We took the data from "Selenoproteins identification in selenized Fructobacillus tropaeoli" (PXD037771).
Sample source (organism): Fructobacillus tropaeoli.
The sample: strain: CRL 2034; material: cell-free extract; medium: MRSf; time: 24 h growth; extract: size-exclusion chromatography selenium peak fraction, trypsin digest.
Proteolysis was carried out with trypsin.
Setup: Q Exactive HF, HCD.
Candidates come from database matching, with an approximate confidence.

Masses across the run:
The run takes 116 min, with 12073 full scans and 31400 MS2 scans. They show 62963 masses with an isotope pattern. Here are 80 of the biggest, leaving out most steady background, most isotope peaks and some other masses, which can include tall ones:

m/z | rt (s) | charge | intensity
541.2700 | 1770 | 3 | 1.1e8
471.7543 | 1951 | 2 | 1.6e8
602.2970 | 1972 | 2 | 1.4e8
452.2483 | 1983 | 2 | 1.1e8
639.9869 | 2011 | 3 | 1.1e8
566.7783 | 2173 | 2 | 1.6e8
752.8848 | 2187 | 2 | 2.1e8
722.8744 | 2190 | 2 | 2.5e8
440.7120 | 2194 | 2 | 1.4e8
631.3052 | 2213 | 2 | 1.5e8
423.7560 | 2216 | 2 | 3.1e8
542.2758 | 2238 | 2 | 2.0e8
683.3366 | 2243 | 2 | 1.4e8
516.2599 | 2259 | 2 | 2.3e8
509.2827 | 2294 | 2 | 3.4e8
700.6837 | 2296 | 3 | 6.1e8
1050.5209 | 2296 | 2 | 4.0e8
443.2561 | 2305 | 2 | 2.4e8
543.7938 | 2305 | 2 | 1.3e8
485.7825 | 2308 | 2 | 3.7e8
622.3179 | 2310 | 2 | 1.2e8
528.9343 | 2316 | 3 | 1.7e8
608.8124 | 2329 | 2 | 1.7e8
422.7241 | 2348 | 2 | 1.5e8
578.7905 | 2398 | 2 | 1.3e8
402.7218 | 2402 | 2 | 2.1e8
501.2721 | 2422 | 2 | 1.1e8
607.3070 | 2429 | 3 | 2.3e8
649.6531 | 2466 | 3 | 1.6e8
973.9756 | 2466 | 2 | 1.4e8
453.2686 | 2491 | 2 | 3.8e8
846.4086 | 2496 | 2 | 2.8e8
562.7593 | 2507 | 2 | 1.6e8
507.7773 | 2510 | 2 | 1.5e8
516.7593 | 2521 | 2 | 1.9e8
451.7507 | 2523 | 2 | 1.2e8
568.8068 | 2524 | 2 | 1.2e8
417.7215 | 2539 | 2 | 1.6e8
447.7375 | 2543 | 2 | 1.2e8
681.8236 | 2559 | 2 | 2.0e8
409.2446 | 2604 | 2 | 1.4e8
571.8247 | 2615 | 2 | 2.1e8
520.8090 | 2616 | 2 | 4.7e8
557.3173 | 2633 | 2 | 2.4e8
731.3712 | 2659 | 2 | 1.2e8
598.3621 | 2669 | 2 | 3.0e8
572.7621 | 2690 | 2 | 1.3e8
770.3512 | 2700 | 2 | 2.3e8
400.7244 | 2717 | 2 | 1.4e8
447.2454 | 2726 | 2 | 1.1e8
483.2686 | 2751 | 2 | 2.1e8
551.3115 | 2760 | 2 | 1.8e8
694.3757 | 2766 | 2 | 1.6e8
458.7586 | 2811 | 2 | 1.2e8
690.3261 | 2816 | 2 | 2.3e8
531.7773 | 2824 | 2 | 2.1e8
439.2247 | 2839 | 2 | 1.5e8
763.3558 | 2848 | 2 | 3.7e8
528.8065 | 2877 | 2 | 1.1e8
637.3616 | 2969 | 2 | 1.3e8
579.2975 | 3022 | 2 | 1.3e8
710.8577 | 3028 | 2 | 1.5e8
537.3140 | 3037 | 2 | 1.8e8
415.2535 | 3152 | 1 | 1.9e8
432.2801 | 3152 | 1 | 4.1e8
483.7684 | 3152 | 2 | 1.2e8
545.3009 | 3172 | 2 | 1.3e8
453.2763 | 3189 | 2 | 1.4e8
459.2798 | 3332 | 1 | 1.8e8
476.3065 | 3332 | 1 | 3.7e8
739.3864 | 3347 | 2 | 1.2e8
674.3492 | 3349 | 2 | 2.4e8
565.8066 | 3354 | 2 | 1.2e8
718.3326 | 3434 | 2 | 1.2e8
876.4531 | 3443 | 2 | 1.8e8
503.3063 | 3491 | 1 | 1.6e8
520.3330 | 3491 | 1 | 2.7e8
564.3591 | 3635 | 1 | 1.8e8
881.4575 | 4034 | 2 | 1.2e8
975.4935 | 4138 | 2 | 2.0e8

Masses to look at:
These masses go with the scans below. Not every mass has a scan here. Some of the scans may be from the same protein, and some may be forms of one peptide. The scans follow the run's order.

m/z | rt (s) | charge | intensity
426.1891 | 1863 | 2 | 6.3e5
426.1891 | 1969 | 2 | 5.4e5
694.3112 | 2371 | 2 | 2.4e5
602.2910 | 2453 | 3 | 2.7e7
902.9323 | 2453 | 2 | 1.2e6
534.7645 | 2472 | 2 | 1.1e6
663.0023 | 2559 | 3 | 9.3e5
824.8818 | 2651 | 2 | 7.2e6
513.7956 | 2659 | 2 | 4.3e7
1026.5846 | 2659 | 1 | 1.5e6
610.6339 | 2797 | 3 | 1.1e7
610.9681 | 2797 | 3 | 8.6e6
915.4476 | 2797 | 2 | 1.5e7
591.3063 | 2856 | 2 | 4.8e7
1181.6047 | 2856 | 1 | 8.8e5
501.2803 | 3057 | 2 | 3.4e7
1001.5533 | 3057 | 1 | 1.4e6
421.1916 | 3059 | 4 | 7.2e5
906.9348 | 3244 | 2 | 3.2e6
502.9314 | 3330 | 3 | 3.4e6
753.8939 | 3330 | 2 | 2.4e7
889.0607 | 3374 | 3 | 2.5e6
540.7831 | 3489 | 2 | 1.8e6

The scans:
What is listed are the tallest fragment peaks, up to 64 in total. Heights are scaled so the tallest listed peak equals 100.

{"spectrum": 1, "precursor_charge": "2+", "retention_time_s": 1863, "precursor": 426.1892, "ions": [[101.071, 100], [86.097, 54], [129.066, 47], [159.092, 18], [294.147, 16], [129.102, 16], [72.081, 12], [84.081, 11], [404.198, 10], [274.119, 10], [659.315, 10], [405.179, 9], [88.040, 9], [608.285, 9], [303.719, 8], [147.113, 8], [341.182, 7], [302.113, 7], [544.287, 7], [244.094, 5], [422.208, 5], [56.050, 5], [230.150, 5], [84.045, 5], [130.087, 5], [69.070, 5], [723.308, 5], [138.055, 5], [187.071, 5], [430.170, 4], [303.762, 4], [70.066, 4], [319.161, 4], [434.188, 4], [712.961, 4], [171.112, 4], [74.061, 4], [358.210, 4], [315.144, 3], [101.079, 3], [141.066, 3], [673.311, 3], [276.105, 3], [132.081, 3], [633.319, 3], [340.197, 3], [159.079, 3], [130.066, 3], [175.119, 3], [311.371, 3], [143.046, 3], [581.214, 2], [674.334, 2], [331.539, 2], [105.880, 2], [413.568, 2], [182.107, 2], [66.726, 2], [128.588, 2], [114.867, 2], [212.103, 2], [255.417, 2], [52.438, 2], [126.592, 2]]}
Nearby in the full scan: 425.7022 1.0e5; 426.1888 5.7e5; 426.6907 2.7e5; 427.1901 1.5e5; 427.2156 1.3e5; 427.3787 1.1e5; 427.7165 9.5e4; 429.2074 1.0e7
Fragment annotation: 147.113 (y1), 294.147 (y2), 422.208 (y3), 608.285 (y4), 723.308 (y5), 129.066 (b2), 244.094 (b3), 430.170 (b4), 129.102 (y1-H2O), 130.087 (y1-NH3), 230.150 (y2-CH4SO), 358.210 (y3-CH4SO), 404.198 (y3-H2O), 405.179 (y3-NH3), 544.287 (y4-CH4SO), 659.315 (y5-CH4SO), 101.071 (a2), 187.071 (int. AD), 274.119 (int. DW-CO), 302.113 (int. DW), 315.144 (int. WQ), 84.045 (imm. Q-NH3), 84.081 (imm. K-NH3), 88.040 (imm. D), 159.092 (imm. W)
ID: GADWQM(ox)K (confidence 99%)
Source protein: Trigger factor (tig, A0A3F3GZ32)

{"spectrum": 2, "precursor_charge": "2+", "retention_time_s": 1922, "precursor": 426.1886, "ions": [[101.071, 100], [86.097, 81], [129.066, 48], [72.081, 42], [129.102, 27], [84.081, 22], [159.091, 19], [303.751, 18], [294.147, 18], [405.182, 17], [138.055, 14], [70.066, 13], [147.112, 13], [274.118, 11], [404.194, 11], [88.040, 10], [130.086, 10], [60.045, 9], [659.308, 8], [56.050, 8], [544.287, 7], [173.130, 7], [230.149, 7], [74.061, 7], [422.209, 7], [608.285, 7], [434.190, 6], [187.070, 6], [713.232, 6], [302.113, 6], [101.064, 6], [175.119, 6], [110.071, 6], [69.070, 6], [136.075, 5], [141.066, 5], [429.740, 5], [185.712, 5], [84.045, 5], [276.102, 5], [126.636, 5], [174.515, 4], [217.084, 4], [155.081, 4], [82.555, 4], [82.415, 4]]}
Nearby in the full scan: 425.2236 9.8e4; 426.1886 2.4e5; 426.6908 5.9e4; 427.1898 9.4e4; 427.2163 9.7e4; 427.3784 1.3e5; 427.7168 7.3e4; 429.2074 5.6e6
The same precursor as scan 1. The peaks in common include that scan's b2, y1, y2, y3 and y4.
Fragment annotation: 147.112 (y1), 294.147 (y2), 422.209 (y3), 608.285 (y4), 129.066 (b2), 129.102 (y1-H2O), 130.086 (y1-NH3), 230.149 (y2-CH4SO), 404.194 (y3-H2O), 405.182 (y3-NH3), 544.287 (y4-CH4SO), 101.071 (a2), 84.045 (imm. Q-NH3), 84.081 (imm. K-NH3), 88.040 (imm. D), 159.091 (imm. W)
ID: GADWQM(ox)K (confidence 99%)
Source protein: Trigger factor (tig, A0A3F3GZ32)

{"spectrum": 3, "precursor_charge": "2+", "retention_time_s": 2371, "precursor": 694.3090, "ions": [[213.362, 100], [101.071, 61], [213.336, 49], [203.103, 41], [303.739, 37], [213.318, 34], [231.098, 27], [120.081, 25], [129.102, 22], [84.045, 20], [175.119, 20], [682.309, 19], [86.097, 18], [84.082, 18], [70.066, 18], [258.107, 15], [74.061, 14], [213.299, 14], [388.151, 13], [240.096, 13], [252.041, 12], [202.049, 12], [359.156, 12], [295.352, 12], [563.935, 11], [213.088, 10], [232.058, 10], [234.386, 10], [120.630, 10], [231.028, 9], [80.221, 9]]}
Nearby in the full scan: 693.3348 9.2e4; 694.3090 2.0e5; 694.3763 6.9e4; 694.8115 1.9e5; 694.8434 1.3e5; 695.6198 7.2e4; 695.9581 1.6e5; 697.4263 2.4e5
Fragment annotation: 175.119 (y1), 682.309 (y5), 231.098 (b2), 359.156 (b3), 213.088 (b2-H2O), 74.061 (a1), 203.103 (a2), 84.045 (imm. E-H2O), 101.071 (imm. Q), 120.081 (imm. F)
ID: TEQEFATYQDR (confidence 90%)
Source protein: Transcriptional regulator, LysR family (FTRO_0060610, A0A3F3H0K0)

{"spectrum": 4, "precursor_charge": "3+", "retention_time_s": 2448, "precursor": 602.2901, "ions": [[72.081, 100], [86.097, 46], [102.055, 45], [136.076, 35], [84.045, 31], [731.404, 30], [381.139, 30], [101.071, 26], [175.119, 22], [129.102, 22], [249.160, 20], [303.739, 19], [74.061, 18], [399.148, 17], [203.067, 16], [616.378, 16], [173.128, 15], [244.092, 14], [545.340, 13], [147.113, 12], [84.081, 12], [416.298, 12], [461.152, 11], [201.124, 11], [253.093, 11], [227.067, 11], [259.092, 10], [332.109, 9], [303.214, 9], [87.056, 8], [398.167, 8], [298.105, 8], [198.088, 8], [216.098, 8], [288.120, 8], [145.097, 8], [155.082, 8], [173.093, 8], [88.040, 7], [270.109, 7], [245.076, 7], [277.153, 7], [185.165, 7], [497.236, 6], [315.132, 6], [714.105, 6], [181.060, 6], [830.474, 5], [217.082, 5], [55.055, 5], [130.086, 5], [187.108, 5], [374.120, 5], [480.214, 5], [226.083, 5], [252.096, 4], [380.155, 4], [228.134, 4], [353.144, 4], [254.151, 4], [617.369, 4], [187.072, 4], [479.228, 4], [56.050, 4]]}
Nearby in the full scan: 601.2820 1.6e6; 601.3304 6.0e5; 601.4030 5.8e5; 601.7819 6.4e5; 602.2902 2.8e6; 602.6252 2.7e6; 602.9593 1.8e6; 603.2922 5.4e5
Fragment annotation: 175.119 (y1), 303.214 (y2), 416.298 (y3), 545.340 (y4), 616.378 (y5), 731.404 (y6), 830.474 (y7), 244.092 (b2), 315.132 (b3), 226.083 (b2-H2O), 227.067 (b2-NH3), 298.105 (b3-NH3), 398.167 (b4-H2O), 399.148 (b4-NH3), 497.236 (b5-H2O), 101.071 (a1), 216.098 (a2), 145.097 (int. AT-CO), 155.082 (int. AT-H2O), 173.093 (int. AT), 173.128 (int. TV-CO), 187.072 (int. DA), 187.108 (int. VS), 201.124 (int. TV), 203.067 (int. SD), 217.082 (int. DE-CO), 245.076 (int. DE), 259.092 (int. EE), 270.109 (int. DAT-H2O), 288.120 (int. DAT), 332.109 (int. SDE), 374.120 (int. DEE), 461.152 (int. SDEE), 72.081 (imm. V), 74.061 (imm. T), 84.045 (imm. E-H2O), 84.081 (imm. K-NH3), 86.097 (imm. L/I), 88.040 (imm. D), 102.055 (imm. E)
ID: QDATVSDEEVDAEIKR (confidence 99%)
Source protein: Trigger factor (tig, A0A3F3GZ32)

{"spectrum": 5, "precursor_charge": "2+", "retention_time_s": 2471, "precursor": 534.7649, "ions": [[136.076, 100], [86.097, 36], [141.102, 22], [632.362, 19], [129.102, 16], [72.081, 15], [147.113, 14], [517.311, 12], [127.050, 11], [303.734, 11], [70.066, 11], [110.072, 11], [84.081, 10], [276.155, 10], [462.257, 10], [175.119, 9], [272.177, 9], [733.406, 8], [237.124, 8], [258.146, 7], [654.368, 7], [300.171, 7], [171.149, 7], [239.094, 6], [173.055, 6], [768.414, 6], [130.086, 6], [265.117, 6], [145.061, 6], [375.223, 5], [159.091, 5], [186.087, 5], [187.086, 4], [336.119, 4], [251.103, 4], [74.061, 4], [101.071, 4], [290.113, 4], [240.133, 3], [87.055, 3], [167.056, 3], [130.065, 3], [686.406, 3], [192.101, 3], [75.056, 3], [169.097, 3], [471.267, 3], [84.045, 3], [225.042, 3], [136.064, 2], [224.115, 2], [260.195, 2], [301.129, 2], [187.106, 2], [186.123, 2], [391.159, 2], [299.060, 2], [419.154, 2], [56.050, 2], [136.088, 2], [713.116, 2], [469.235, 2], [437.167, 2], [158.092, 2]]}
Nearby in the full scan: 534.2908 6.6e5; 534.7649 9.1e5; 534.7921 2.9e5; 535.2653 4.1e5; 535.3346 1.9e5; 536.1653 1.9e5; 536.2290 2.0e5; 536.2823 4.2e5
Fragment annotation: 147.113 (y1), 276.155 (y2), 375.223 (y3), 462.257 (y4), 632.362 (y6), 733.406 (y7), 173.055 (b2), 336.119 (b3), 437.167 (b4), 129.102 (y1-H2O), 130.086 (y1-NH3), 258.146 (y2-H2O), 419.154 (b4-H2O), 145.061 (a2), 169.097 (int. SV-H2O), 187.106 (int. SV), 237.124 (int. YT-CO), 265.117 (int. YT), 72.081 (imm. V), 74.061 (imm. T), 84.045 (imm. E-H2O), 84.081 (imm. K-NH3), 86.097 (imm. L/I), 136.076 (imm. Y)
ID: GDYTGLSVEK (confidence 99%)
Source protein: Trigger factor (tig, A0A3F3GZ32)

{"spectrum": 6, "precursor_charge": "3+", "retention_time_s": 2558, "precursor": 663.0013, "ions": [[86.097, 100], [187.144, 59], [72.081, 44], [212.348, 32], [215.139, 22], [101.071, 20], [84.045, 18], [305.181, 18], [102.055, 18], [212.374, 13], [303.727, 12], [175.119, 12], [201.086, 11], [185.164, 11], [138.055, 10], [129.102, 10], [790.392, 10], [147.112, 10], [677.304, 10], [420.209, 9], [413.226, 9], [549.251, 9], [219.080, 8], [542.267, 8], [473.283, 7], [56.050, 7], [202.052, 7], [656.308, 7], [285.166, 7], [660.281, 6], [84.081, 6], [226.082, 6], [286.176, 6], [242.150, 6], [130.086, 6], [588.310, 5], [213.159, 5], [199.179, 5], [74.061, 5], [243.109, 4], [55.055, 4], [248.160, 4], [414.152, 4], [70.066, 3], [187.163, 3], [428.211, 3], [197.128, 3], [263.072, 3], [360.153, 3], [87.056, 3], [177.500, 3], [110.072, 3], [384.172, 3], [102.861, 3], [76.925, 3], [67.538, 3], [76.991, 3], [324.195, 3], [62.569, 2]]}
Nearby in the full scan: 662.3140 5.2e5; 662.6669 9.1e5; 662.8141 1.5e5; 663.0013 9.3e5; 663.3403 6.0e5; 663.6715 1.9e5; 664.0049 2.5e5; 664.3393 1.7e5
Fragment annotation: 147.112 (y1), 74.061 (y1++), 248.160 (y2), 305.181 (y3), 420.209 (y4), 549.251 (y5), 677.304 (y6), 790.392 (y7), 285.166 (b2), 413.226 (b3), 542.267 (b4), 656.308 (b5), 428.211 (b7++), 129.102 (y1-H2O), 130.086 (y1-NH3), 660.281 (y6-NH3), 384.172 (b6-NH3++), 185.164 (int. LV-CO), 201.086 (int. AE), 213.159 (int. LV), 242.150 (int. LQ), 243.109 (int. NQ), 72.081 (imm. V), 84.045 (imm. E-H2O), 84.081 (imm. K-NH3), 86.097 (imm. L/I), 87.056 (imm. N), 101.071 (imm. Q), 102.055 (imm. E)
ID: RQQENQAELVLQEDGTK selected as M+1 (confidence 99%)
Source protein: Trigger factor (tig, A0A3F3GZ32)

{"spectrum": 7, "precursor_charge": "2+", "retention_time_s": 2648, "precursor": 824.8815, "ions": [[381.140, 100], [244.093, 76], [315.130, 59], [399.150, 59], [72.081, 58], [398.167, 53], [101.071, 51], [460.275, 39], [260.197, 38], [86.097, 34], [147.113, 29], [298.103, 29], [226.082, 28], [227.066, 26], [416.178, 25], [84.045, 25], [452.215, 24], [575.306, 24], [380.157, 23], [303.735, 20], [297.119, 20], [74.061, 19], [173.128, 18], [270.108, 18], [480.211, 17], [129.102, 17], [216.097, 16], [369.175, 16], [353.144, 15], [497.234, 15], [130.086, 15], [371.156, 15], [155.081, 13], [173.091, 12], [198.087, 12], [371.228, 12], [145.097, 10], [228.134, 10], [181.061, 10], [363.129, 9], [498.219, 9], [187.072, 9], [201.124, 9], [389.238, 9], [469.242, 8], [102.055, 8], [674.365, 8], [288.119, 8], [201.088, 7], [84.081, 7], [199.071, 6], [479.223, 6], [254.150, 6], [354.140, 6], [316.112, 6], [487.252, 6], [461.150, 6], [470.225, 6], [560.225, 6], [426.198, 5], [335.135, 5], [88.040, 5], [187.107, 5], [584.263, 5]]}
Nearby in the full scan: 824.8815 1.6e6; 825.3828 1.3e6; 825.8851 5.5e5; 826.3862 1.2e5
Relative to scan 4, the neutral mass is about 156.10 Da lighter. Recurring here: scan 4's b2 and b3. Shifted by that mass: that scan's y2 to 147.113 (y1 here), y3 to 260.197 (y2 here), y4 to 389.238 (y3 here), y5 to 460.275 (y4 here), y6 to 575.306 (y5 here).
Fragment annotation: 147.113 (y1), 260.197 (y2), 389.238 (y3), 460.275 (y4), 575.306 (y5), 674.365 (y6), 244.093 (b2), 315.130 (b3), 416.178 (b4), 129.102 (y1-H2O), 130.086 (y1-NH3), 371.228 (y3-H2O), 226.082 (b2-H2O), 227.066 (b2-NH3), 297.119 (b3-H2O), 298.103 (b3-NH3), 398.167 (b4-H2O), 399.150 (b4-NH3), 497.234 (b5-H2O), 498.219 (b5-NH3), 584.263 (b6-H2O), 101.071 (a1), 216.097 (a2), 145.097 (int. AT-CO), 155.081 (int. AT-H2O), 173.091 (int. AT), 173.128 (int. TV-CO), 187.072 (int. DA), 187.107 (int. VS), 201.088 (int. AE), 201.124 (int. TV), 270.108 (int. DAT-H2O), 288.119 (int. DAT), 316.112 (int. DAE), 461.150 (int. SDEE), 72.081 (imm. V), 74.061 (imm. T), 84.045 (imm. E-H2O), 84.081 (imm. K-NH3), 86.097 (imm. L/I), 88.040 (imm. D), 102.055 (imm. E)
ID: QDATVSDEEVDAEIK (confidence 99%)
Source protein: Trigger factor (tig, A0A3F3GZ32)

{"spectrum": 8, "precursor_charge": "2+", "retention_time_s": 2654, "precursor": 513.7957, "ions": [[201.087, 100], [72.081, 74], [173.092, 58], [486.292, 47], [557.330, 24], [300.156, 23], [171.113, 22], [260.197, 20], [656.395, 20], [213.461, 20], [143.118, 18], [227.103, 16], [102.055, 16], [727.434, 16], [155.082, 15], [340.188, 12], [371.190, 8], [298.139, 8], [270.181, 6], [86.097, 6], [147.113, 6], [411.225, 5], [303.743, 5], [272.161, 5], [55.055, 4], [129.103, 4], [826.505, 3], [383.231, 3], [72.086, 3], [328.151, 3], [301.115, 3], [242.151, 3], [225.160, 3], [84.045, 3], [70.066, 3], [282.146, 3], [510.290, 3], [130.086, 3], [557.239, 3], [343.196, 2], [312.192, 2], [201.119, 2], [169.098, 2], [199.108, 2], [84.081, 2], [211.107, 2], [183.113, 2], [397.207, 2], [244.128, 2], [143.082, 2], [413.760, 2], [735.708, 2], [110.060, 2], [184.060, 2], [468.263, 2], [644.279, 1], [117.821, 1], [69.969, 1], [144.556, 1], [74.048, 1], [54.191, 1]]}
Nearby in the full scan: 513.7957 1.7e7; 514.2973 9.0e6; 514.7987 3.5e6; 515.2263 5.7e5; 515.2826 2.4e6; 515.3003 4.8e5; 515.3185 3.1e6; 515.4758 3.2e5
Fragment annotation: 147.113 (y1), 260.197 (y2), 486.292 (y4), 557.330 (y5), 656.395 (y6), 727.434 (y7), 826.505 (y8), 413.760 (y8++), 201.087 (b2), 300.156 (b3), 371.190 (b4), 129.103 (y1-H2O), 130.086 (y1-NH3), 282.146 (b3-H2O), 173.092 (a2), 272.161 (a3), 343.196 (a4), 143.118 (int. VA-CO), 169.098 (int. AP), 171.113 (int. VA), 199.108 (int. PE-CO), 227.103 (int. PE), 242.151 (int. AVA), 270.181 (int. VAV), 298.139 (int. APE), 340.188 (int. PEI), 397.207 (int. VAPE), 411.225 (int. APEI), 70.066 (imm. P), 72.081 (imm. V), 84.045 (imm. E-H2O), 84.081 (imm. K-NH3), 86.097 (imm. L/I), 102.055 (imm. E)
ID: AEVAVAPEIK (confidence 99%)
Source protein: Trigger factor (tig, A0A3F3GZ32)

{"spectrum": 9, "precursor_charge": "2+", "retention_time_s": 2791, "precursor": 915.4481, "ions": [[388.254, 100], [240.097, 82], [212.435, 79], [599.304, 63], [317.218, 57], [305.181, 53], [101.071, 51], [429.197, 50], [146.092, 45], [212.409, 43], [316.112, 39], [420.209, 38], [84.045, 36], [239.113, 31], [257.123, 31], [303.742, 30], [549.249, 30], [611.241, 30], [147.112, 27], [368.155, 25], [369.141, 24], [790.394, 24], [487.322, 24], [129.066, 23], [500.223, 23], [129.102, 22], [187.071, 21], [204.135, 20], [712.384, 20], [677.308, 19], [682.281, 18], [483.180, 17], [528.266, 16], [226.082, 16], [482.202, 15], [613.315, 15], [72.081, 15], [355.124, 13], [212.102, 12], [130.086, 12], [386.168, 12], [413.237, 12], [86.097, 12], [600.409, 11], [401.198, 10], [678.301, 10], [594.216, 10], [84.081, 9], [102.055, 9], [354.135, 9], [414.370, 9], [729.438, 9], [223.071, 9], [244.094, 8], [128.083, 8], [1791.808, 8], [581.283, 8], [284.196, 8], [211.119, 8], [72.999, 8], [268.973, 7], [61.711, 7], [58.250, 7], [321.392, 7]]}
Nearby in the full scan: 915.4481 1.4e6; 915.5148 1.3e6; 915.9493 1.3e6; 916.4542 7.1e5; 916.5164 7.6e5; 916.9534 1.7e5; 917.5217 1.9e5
Fragment annotation: 147.112 (y1), 305.181 (y3), 420.209 (y4), 549.249 (y5), 677.308 (y6), 790.394 (y7), 257.123 (b2), 386.168 (b3), 129.102 (y1-H2O), 130.086 (y1-NH3), 239.113 (b2-H2O), 240.097 (b2-NH3), 368.155 (b3-H2O), 369.141 (b3-NH3), 482.202 (b4-H2O), 483.180 (b4-NH3), 611.241 (b5-NH3), 682.281 (b6-NH3), 101.071 (a1), 413.237 (int. AELV), 72.081 (imm. V), 84.045 (imm. E-H2O), 84.081 (imm. K-NH3), 86.097 (imm. L/I), 102.055 (imm. E)
ID: QQENQAELVLQEDGTK (confidence 99%)
Source protein: Trigger factor (tig, A0A3F3GZ32)

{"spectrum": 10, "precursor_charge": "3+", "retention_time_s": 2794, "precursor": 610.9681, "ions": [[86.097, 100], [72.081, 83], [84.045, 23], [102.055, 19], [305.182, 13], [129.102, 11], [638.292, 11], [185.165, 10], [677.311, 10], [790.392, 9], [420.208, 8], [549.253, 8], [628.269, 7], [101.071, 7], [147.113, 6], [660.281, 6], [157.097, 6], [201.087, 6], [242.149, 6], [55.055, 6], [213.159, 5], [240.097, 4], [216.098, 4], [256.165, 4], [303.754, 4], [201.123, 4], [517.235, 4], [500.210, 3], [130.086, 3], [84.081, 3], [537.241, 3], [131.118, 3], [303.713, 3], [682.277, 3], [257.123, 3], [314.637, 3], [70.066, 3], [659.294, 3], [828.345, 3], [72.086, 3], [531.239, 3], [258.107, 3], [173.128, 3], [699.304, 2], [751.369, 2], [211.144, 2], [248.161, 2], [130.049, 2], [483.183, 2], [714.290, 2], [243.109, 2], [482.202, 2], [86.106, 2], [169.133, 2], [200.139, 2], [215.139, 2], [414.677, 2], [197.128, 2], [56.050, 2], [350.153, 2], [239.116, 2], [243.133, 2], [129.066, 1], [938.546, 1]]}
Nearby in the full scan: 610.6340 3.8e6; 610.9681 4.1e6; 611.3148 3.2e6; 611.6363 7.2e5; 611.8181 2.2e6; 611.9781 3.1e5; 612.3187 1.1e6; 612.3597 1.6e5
Fragment annotation: 147.113 (y1), 248.161 (y2), 305.182 (y3), 420.208 (y4), 549.253 (y5), 677.311 (y6), 790.392 (y7), 257.123 (b2), 500.210 (b4), 628.269 (b5), 699.304 (b6), 828.345 (b7), 129.102 (y1-H2O), 130.086 (y1-NH3), 531.239 (y5-H2O), 659.294 (y6-H2O), 660.281 (y6-NH3), 239.116 (b2-H2O), 240.097 (b2-NH3), 482.202 (b4-H2O), 483.183 (b4-NH3), 682.277 (b6-NH3), 101.071 (a1), 185.165 (int. LV-CO), 201.087 (int. AE), 213.159 (int. LV), 215.139 (int. EL-CO), 242.149 (int. LQ), 243.109 (int. NQ), 243.133 (int. EL), 258.107 (int. QE), 72.081 (imm. V), 84.045 (imm. E-H2O), 84.081 (imm. K-NH3), 86.097 (imm. L/I), 102.055 (imm. E)
ID: QQENQAELVLQEDGTK selected as M+1 (confidence 99%)
Source protein: Trigger factor (tig, A0A3F3GZ32)

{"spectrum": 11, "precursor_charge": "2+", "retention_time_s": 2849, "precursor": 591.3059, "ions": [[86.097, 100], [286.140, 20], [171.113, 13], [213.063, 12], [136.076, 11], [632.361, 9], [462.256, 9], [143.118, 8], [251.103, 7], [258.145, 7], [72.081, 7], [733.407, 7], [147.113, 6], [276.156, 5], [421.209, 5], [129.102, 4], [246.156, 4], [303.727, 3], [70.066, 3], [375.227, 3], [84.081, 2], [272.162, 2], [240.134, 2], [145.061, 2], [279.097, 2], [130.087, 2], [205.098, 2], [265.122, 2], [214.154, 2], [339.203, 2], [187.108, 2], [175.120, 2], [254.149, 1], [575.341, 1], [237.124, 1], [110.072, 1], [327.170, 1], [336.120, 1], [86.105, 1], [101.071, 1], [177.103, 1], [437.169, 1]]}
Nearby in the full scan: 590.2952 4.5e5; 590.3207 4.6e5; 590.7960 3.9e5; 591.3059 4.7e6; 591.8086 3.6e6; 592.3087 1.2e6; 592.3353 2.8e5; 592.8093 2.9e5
Compared with scan 5, this peptide measures about 113.08 Da heavier. The peaks in common include scan 5's y1, y2, y3, y4, y6 and y7. Shifted by that mass: scan 5's b2 to 286.140 (b3 here).
Fragment annotation: 147.113 (y1), 276.156 (y2), 375.227 (y3), 462.256 (y4), 575.341 (y5), 632.361 (y6), 733.407 (y7), 171.113 (b2), 286.140 (b3), 129.102 (y1-H2O), 130.087 (y1-NH3), 143.118 (a2), 258.145 (a3), 187.108 (int. SV), 251.103 (int. DY-CO), 254.149 (int. TGL-H2O), 272.162 (int. TGL), 279.097 (int. DY), 336.120 (int. GDY), 437.169 (int. GDYT), 72.081 (imm. V), 84.081 (imm. K-NH3), 86.097 (imm. L/I), 136.076 (imm. Y)
ID: LGDYTGLSVEK (confidence 99%)
Source protein: Trigger factor (tig, A0A3F3GZ32)

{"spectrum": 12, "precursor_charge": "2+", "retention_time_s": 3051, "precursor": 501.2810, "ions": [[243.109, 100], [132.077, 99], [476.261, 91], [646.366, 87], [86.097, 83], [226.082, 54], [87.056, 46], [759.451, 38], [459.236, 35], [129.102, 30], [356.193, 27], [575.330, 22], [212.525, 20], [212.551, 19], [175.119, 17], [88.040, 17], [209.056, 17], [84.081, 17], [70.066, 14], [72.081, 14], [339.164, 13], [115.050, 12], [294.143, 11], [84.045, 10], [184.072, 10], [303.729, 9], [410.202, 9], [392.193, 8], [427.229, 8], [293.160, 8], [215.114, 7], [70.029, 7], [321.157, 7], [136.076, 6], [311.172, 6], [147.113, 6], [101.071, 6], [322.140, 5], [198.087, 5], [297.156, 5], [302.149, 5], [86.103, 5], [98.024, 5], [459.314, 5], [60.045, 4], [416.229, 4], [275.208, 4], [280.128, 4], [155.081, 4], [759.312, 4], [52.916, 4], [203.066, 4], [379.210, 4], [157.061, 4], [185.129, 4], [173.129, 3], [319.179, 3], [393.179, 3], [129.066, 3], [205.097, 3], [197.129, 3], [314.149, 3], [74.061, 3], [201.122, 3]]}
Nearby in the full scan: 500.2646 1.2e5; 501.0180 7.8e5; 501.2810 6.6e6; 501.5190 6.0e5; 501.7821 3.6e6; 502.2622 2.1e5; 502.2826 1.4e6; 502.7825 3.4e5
Fragment annotation: 175.119 (y1), 379.210 (y3), 476.261 (y4), 575.330 (y5), 646.366 (y6), 759.451 (y7), 243.109 (b2), 356.193 (b3), 427.229 (b4), 459.236 (y4-NH3), 226.082 (b2-NH3), 339.164 (b3-NH3), 410.202 (b4-NH3), 87.056 (a1), 215.114 (a2), 155.081 (int. PG), 185.129 (int. IA), 197.129 (int. VP), 205.097 (int. GF), 302.149 (int. PGF), 70.066 (imm. P), 72.081 (imm. V), 84.045 (imm. Q-NH3), 86.097 (imm. L/I), 101.071 (imm. Q)
ID: NQIAVPGFR (confidence 99%)
Source protein: Trigger factor (tig, A0A3F3GZ32)

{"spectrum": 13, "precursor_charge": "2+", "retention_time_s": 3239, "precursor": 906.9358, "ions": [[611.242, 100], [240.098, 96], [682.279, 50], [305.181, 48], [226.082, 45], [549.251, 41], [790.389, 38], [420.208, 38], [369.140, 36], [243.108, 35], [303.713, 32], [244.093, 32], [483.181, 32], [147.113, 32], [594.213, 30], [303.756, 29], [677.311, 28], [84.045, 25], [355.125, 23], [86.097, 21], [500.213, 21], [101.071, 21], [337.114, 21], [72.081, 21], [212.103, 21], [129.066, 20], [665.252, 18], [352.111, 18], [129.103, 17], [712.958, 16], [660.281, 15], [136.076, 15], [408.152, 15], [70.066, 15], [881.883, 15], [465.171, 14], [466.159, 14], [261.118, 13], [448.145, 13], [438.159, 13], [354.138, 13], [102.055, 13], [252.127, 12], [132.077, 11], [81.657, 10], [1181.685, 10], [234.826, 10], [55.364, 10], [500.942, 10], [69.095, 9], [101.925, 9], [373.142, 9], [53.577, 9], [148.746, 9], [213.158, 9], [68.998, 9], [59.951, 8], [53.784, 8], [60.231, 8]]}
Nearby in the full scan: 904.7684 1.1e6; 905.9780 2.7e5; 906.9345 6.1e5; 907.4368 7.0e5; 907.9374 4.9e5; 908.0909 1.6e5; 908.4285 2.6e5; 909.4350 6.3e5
Against scan 9, this peptide measures about 17.02 Da lighter. Shared peaks include that scan's y1, y3, y4, y5, y6 and y7. Moved by the same mass: scan 9's b2 to 240.098, b3 to 369.140.
Fragment annotation: 147.113 (y1), 305.181 (y3), 420.208 (y4), 549.251 (y5), 677.311 (y6), 790.389 (y7), 240.098 (b2), 369.140 (b3), 483.181 (b4), 611.242 (b5), 682.279 (b6), 129.103 (y1-H2O), 660.281 (y6-NH3), 352.111 (b3-NH3), 465.171 (b4-H2O), 466.159 (b4-NH3), 594.213 (b5-NH3), 665.252 (b6-NH3), 84.045 (a1), 212.103 (a2), 213.158 (int. LV), 226.082 (int. EN-H2O), 243.108 (int. NQ), 244.093 (int. EN), 500.213 (int. QENQ), 72.081 (imm. V), 86.097 (imm. L/I), 101.071 (imm. Q), 102.055 (imm. E)
ID: (pyro)-QQENQAELVLQEDGTK (confidence 99%)
Source protein: Trigger factor (tig, A0A3F3GZ32)

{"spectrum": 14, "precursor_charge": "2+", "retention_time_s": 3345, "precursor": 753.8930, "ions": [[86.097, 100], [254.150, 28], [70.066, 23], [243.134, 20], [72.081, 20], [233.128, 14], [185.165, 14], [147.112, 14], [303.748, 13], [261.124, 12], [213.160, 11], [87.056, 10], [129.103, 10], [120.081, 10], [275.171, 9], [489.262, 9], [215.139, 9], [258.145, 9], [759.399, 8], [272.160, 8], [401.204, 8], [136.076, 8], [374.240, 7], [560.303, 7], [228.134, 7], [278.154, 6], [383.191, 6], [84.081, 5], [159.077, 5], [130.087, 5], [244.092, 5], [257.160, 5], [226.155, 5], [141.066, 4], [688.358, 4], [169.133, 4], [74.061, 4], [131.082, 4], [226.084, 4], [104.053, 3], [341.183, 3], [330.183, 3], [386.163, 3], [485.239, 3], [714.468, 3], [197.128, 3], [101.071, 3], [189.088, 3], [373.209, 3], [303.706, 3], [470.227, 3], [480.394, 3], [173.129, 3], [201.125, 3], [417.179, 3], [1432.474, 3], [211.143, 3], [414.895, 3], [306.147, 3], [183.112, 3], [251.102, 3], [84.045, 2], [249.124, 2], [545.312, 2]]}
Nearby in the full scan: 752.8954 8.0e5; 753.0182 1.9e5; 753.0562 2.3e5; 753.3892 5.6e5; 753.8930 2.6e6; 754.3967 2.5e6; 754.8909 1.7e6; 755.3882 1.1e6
Fragment annotation: 147.112 (y1), 275.171 (y2), 374.240 (y3), 489.262 (y4), 560.303 (y5), 688.358 (y6), 759.399 (y7), 159.077 (b2), 272.160 (b3), 401.204 (b4), 129.103 (y1-H2O), 130.087 (y1-NH3), 257.160 (y2-H2O), 258.145 (y2-NH3), 141.066 (b2-H2O), 254.150 (b3-H2O), 383.191 (b4-H2O), 131.082 (a2), 373.209 (a4), 173.129 (int. SI-CO), 183.112 (int. SI-H2O), 197.128 (int. TL-H2O), 201.125 (int. SI), 215.139 (int. TL), 228.134 (int. VQ), 243.134 (int. LE), 72.081 (imm. V), 74.061 (imm. T), 84.045 (imm. E-H2O), 84.081 (imm. K-NH3), 86.097 (imm. L/I), 101.071 (imm. Q), 120.081 (imm. F)
ID: GTLEFSIAQADVQK (confidence 99%)
Source protein: Trigger factor (tig, A0A3F3GZ32)

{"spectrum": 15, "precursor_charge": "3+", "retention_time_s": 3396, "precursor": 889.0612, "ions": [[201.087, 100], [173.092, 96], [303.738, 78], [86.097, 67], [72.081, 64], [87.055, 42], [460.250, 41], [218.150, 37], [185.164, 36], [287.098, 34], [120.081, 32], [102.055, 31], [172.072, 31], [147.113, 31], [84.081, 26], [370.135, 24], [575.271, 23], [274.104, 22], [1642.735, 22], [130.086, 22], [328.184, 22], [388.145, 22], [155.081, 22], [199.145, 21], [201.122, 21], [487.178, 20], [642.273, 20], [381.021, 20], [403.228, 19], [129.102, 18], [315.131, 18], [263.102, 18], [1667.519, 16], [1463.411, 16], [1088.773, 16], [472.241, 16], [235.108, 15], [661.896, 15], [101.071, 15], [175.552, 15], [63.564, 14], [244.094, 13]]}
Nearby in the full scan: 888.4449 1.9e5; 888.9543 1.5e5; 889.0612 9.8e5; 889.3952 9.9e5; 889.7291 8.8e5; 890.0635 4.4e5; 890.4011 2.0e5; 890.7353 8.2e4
Fragment annotation: 147.113 (y1), 218.150 (y2), 403.228 (y4), 460.250 (y5), 575.271 (y6), 201.087 (b2), 315.131 (b3), 487.178 (b5), 129.102 (y1-H2O), 130.086 (y1-NH3), 201.122 (y2-NH3), 173.092 (a2), 172.072 (int. NG), 199.145 (int. VV), 235.108 (int. DF-CO), 244.094 (int. EN), 263.102 (int. DF), 274.104 (int. GDT), 287.098 (int. NGD), 328.184 (int. VID), 388.145 (int. NGDT), 72.081 (imm. V), 84.081 (imm. K-NH3), 86.097 (imm. L/I), 87.055 (imm. N), 101.071 (imm. Q), 102.055 (imm. E), 120.081 (imm. F)
ID: AENGDTVVIDFDGSVDGDHFDGGQAK (confidence 90%)
Source protein: Trigger factor (tig, A0A3F3GZ32)

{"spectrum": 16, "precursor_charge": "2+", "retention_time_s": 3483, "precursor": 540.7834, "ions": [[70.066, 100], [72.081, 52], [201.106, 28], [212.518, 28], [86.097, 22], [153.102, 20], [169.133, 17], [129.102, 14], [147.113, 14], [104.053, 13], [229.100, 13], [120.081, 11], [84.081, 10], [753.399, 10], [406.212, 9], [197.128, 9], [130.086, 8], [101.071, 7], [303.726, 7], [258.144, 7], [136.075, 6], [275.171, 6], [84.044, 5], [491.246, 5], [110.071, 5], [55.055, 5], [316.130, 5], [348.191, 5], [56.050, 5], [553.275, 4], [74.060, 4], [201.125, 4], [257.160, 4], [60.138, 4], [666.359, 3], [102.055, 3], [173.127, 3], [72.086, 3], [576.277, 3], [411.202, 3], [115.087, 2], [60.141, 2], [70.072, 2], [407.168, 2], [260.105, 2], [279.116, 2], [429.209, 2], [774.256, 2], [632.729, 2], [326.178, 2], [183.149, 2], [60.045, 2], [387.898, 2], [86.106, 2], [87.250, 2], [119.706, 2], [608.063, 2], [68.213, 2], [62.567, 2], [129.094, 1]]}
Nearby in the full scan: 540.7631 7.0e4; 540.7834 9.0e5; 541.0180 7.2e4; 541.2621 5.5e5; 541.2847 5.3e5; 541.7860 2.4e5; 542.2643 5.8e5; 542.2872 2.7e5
Fragment annotation: 147.113 (y1), 275.171 (y2), 406.212 (y3), 553.275 (y4), 666.359 (y5), 753.399 (y6), 491.246 (y8++), 197.128 (b2), 129.102 (y1-H2O), 130.086 (y1-NH3), 257.160 (y2-H2O), 258.144 (y2-NH3), 169.133 (a2), 173.127 (int. SL-CO), 201.106 (int. PM-CO), 201.125 (int. SL), 229.100 (int. PM), 260.105 (int. MQ), 279.116 (int. FM), 316.130 (int. PMS), 348.191 (int. SLF), 60.045 (imm. S), 70.066 (imm. P), 72.081 (imm. V), 84.044 (imm. Q-NH3), 84.081 (imm. K-NH3), 86.097 (imm. L/I), 101.071 (imm. Q), 104.053 (imm. M), 120.081 (imm. F)
ID: VPMSLFMQK (confidence 99%)
Source protein: Trigger factor (tig, A0A3F3GZ32)

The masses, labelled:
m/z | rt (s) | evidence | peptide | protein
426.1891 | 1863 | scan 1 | GADWQM(ox)K | tig
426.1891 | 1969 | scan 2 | GADWQM(ox)K | tig
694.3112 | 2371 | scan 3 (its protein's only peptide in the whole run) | TEQEFATYQDR | Transcriptional regulator, LysR family (A0A3F3H0K0) (rests on one peptide)
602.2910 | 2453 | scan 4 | QDATVSDEEVDAEIKR | tig
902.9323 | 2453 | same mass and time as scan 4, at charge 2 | QDATVSDEEVDAEIKR | tig
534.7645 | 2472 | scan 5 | GDYTGLSVEK | tig
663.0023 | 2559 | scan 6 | RQQENQAELVLQEDGTK selected as M+1 | tig
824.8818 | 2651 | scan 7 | QDATVSDEEVDAEIK | tig
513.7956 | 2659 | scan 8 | AEVAVAPEIK | tig
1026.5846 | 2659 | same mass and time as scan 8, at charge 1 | AEVAVAPEIK | tig
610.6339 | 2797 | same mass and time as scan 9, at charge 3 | QQENQAELVLQEDGTK | tig
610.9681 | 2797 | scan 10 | QQENQAELVLQEDGTK selected as M+1 | tig
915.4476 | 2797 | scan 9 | QQENQAELVLQEDGTK | tig
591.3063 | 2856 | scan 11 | LGDYTGLSVEK | tig
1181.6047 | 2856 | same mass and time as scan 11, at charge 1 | LGDYTGLSVEK | tig
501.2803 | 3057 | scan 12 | NQIAVPGFR | tig
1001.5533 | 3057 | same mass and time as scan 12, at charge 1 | NQIAVPGFR | tig
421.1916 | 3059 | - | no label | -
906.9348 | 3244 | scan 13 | (pyro)-QQENQAELVLQEDGTK | tig
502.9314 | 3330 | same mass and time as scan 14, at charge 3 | GTLEFSIAQADVQK | tig
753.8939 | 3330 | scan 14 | GTLEFSIAQADVQK | tig
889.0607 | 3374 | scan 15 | AENGDTVVIDFDGSVDGDHFDGGQAK | tig
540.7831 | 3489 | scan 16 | VPMSLFMQK | tig

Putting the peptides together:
- Scans 1, 2, 4, 5, 6, 7, 8, 9, 10, 11, 12, 13, 14, 15 and 16: 12 peptides of Trigger factor (tig, A0A3F3GZ32). These scans cover residues 13-26, 37-45, 49-57 and 101-186 of its 430 residues.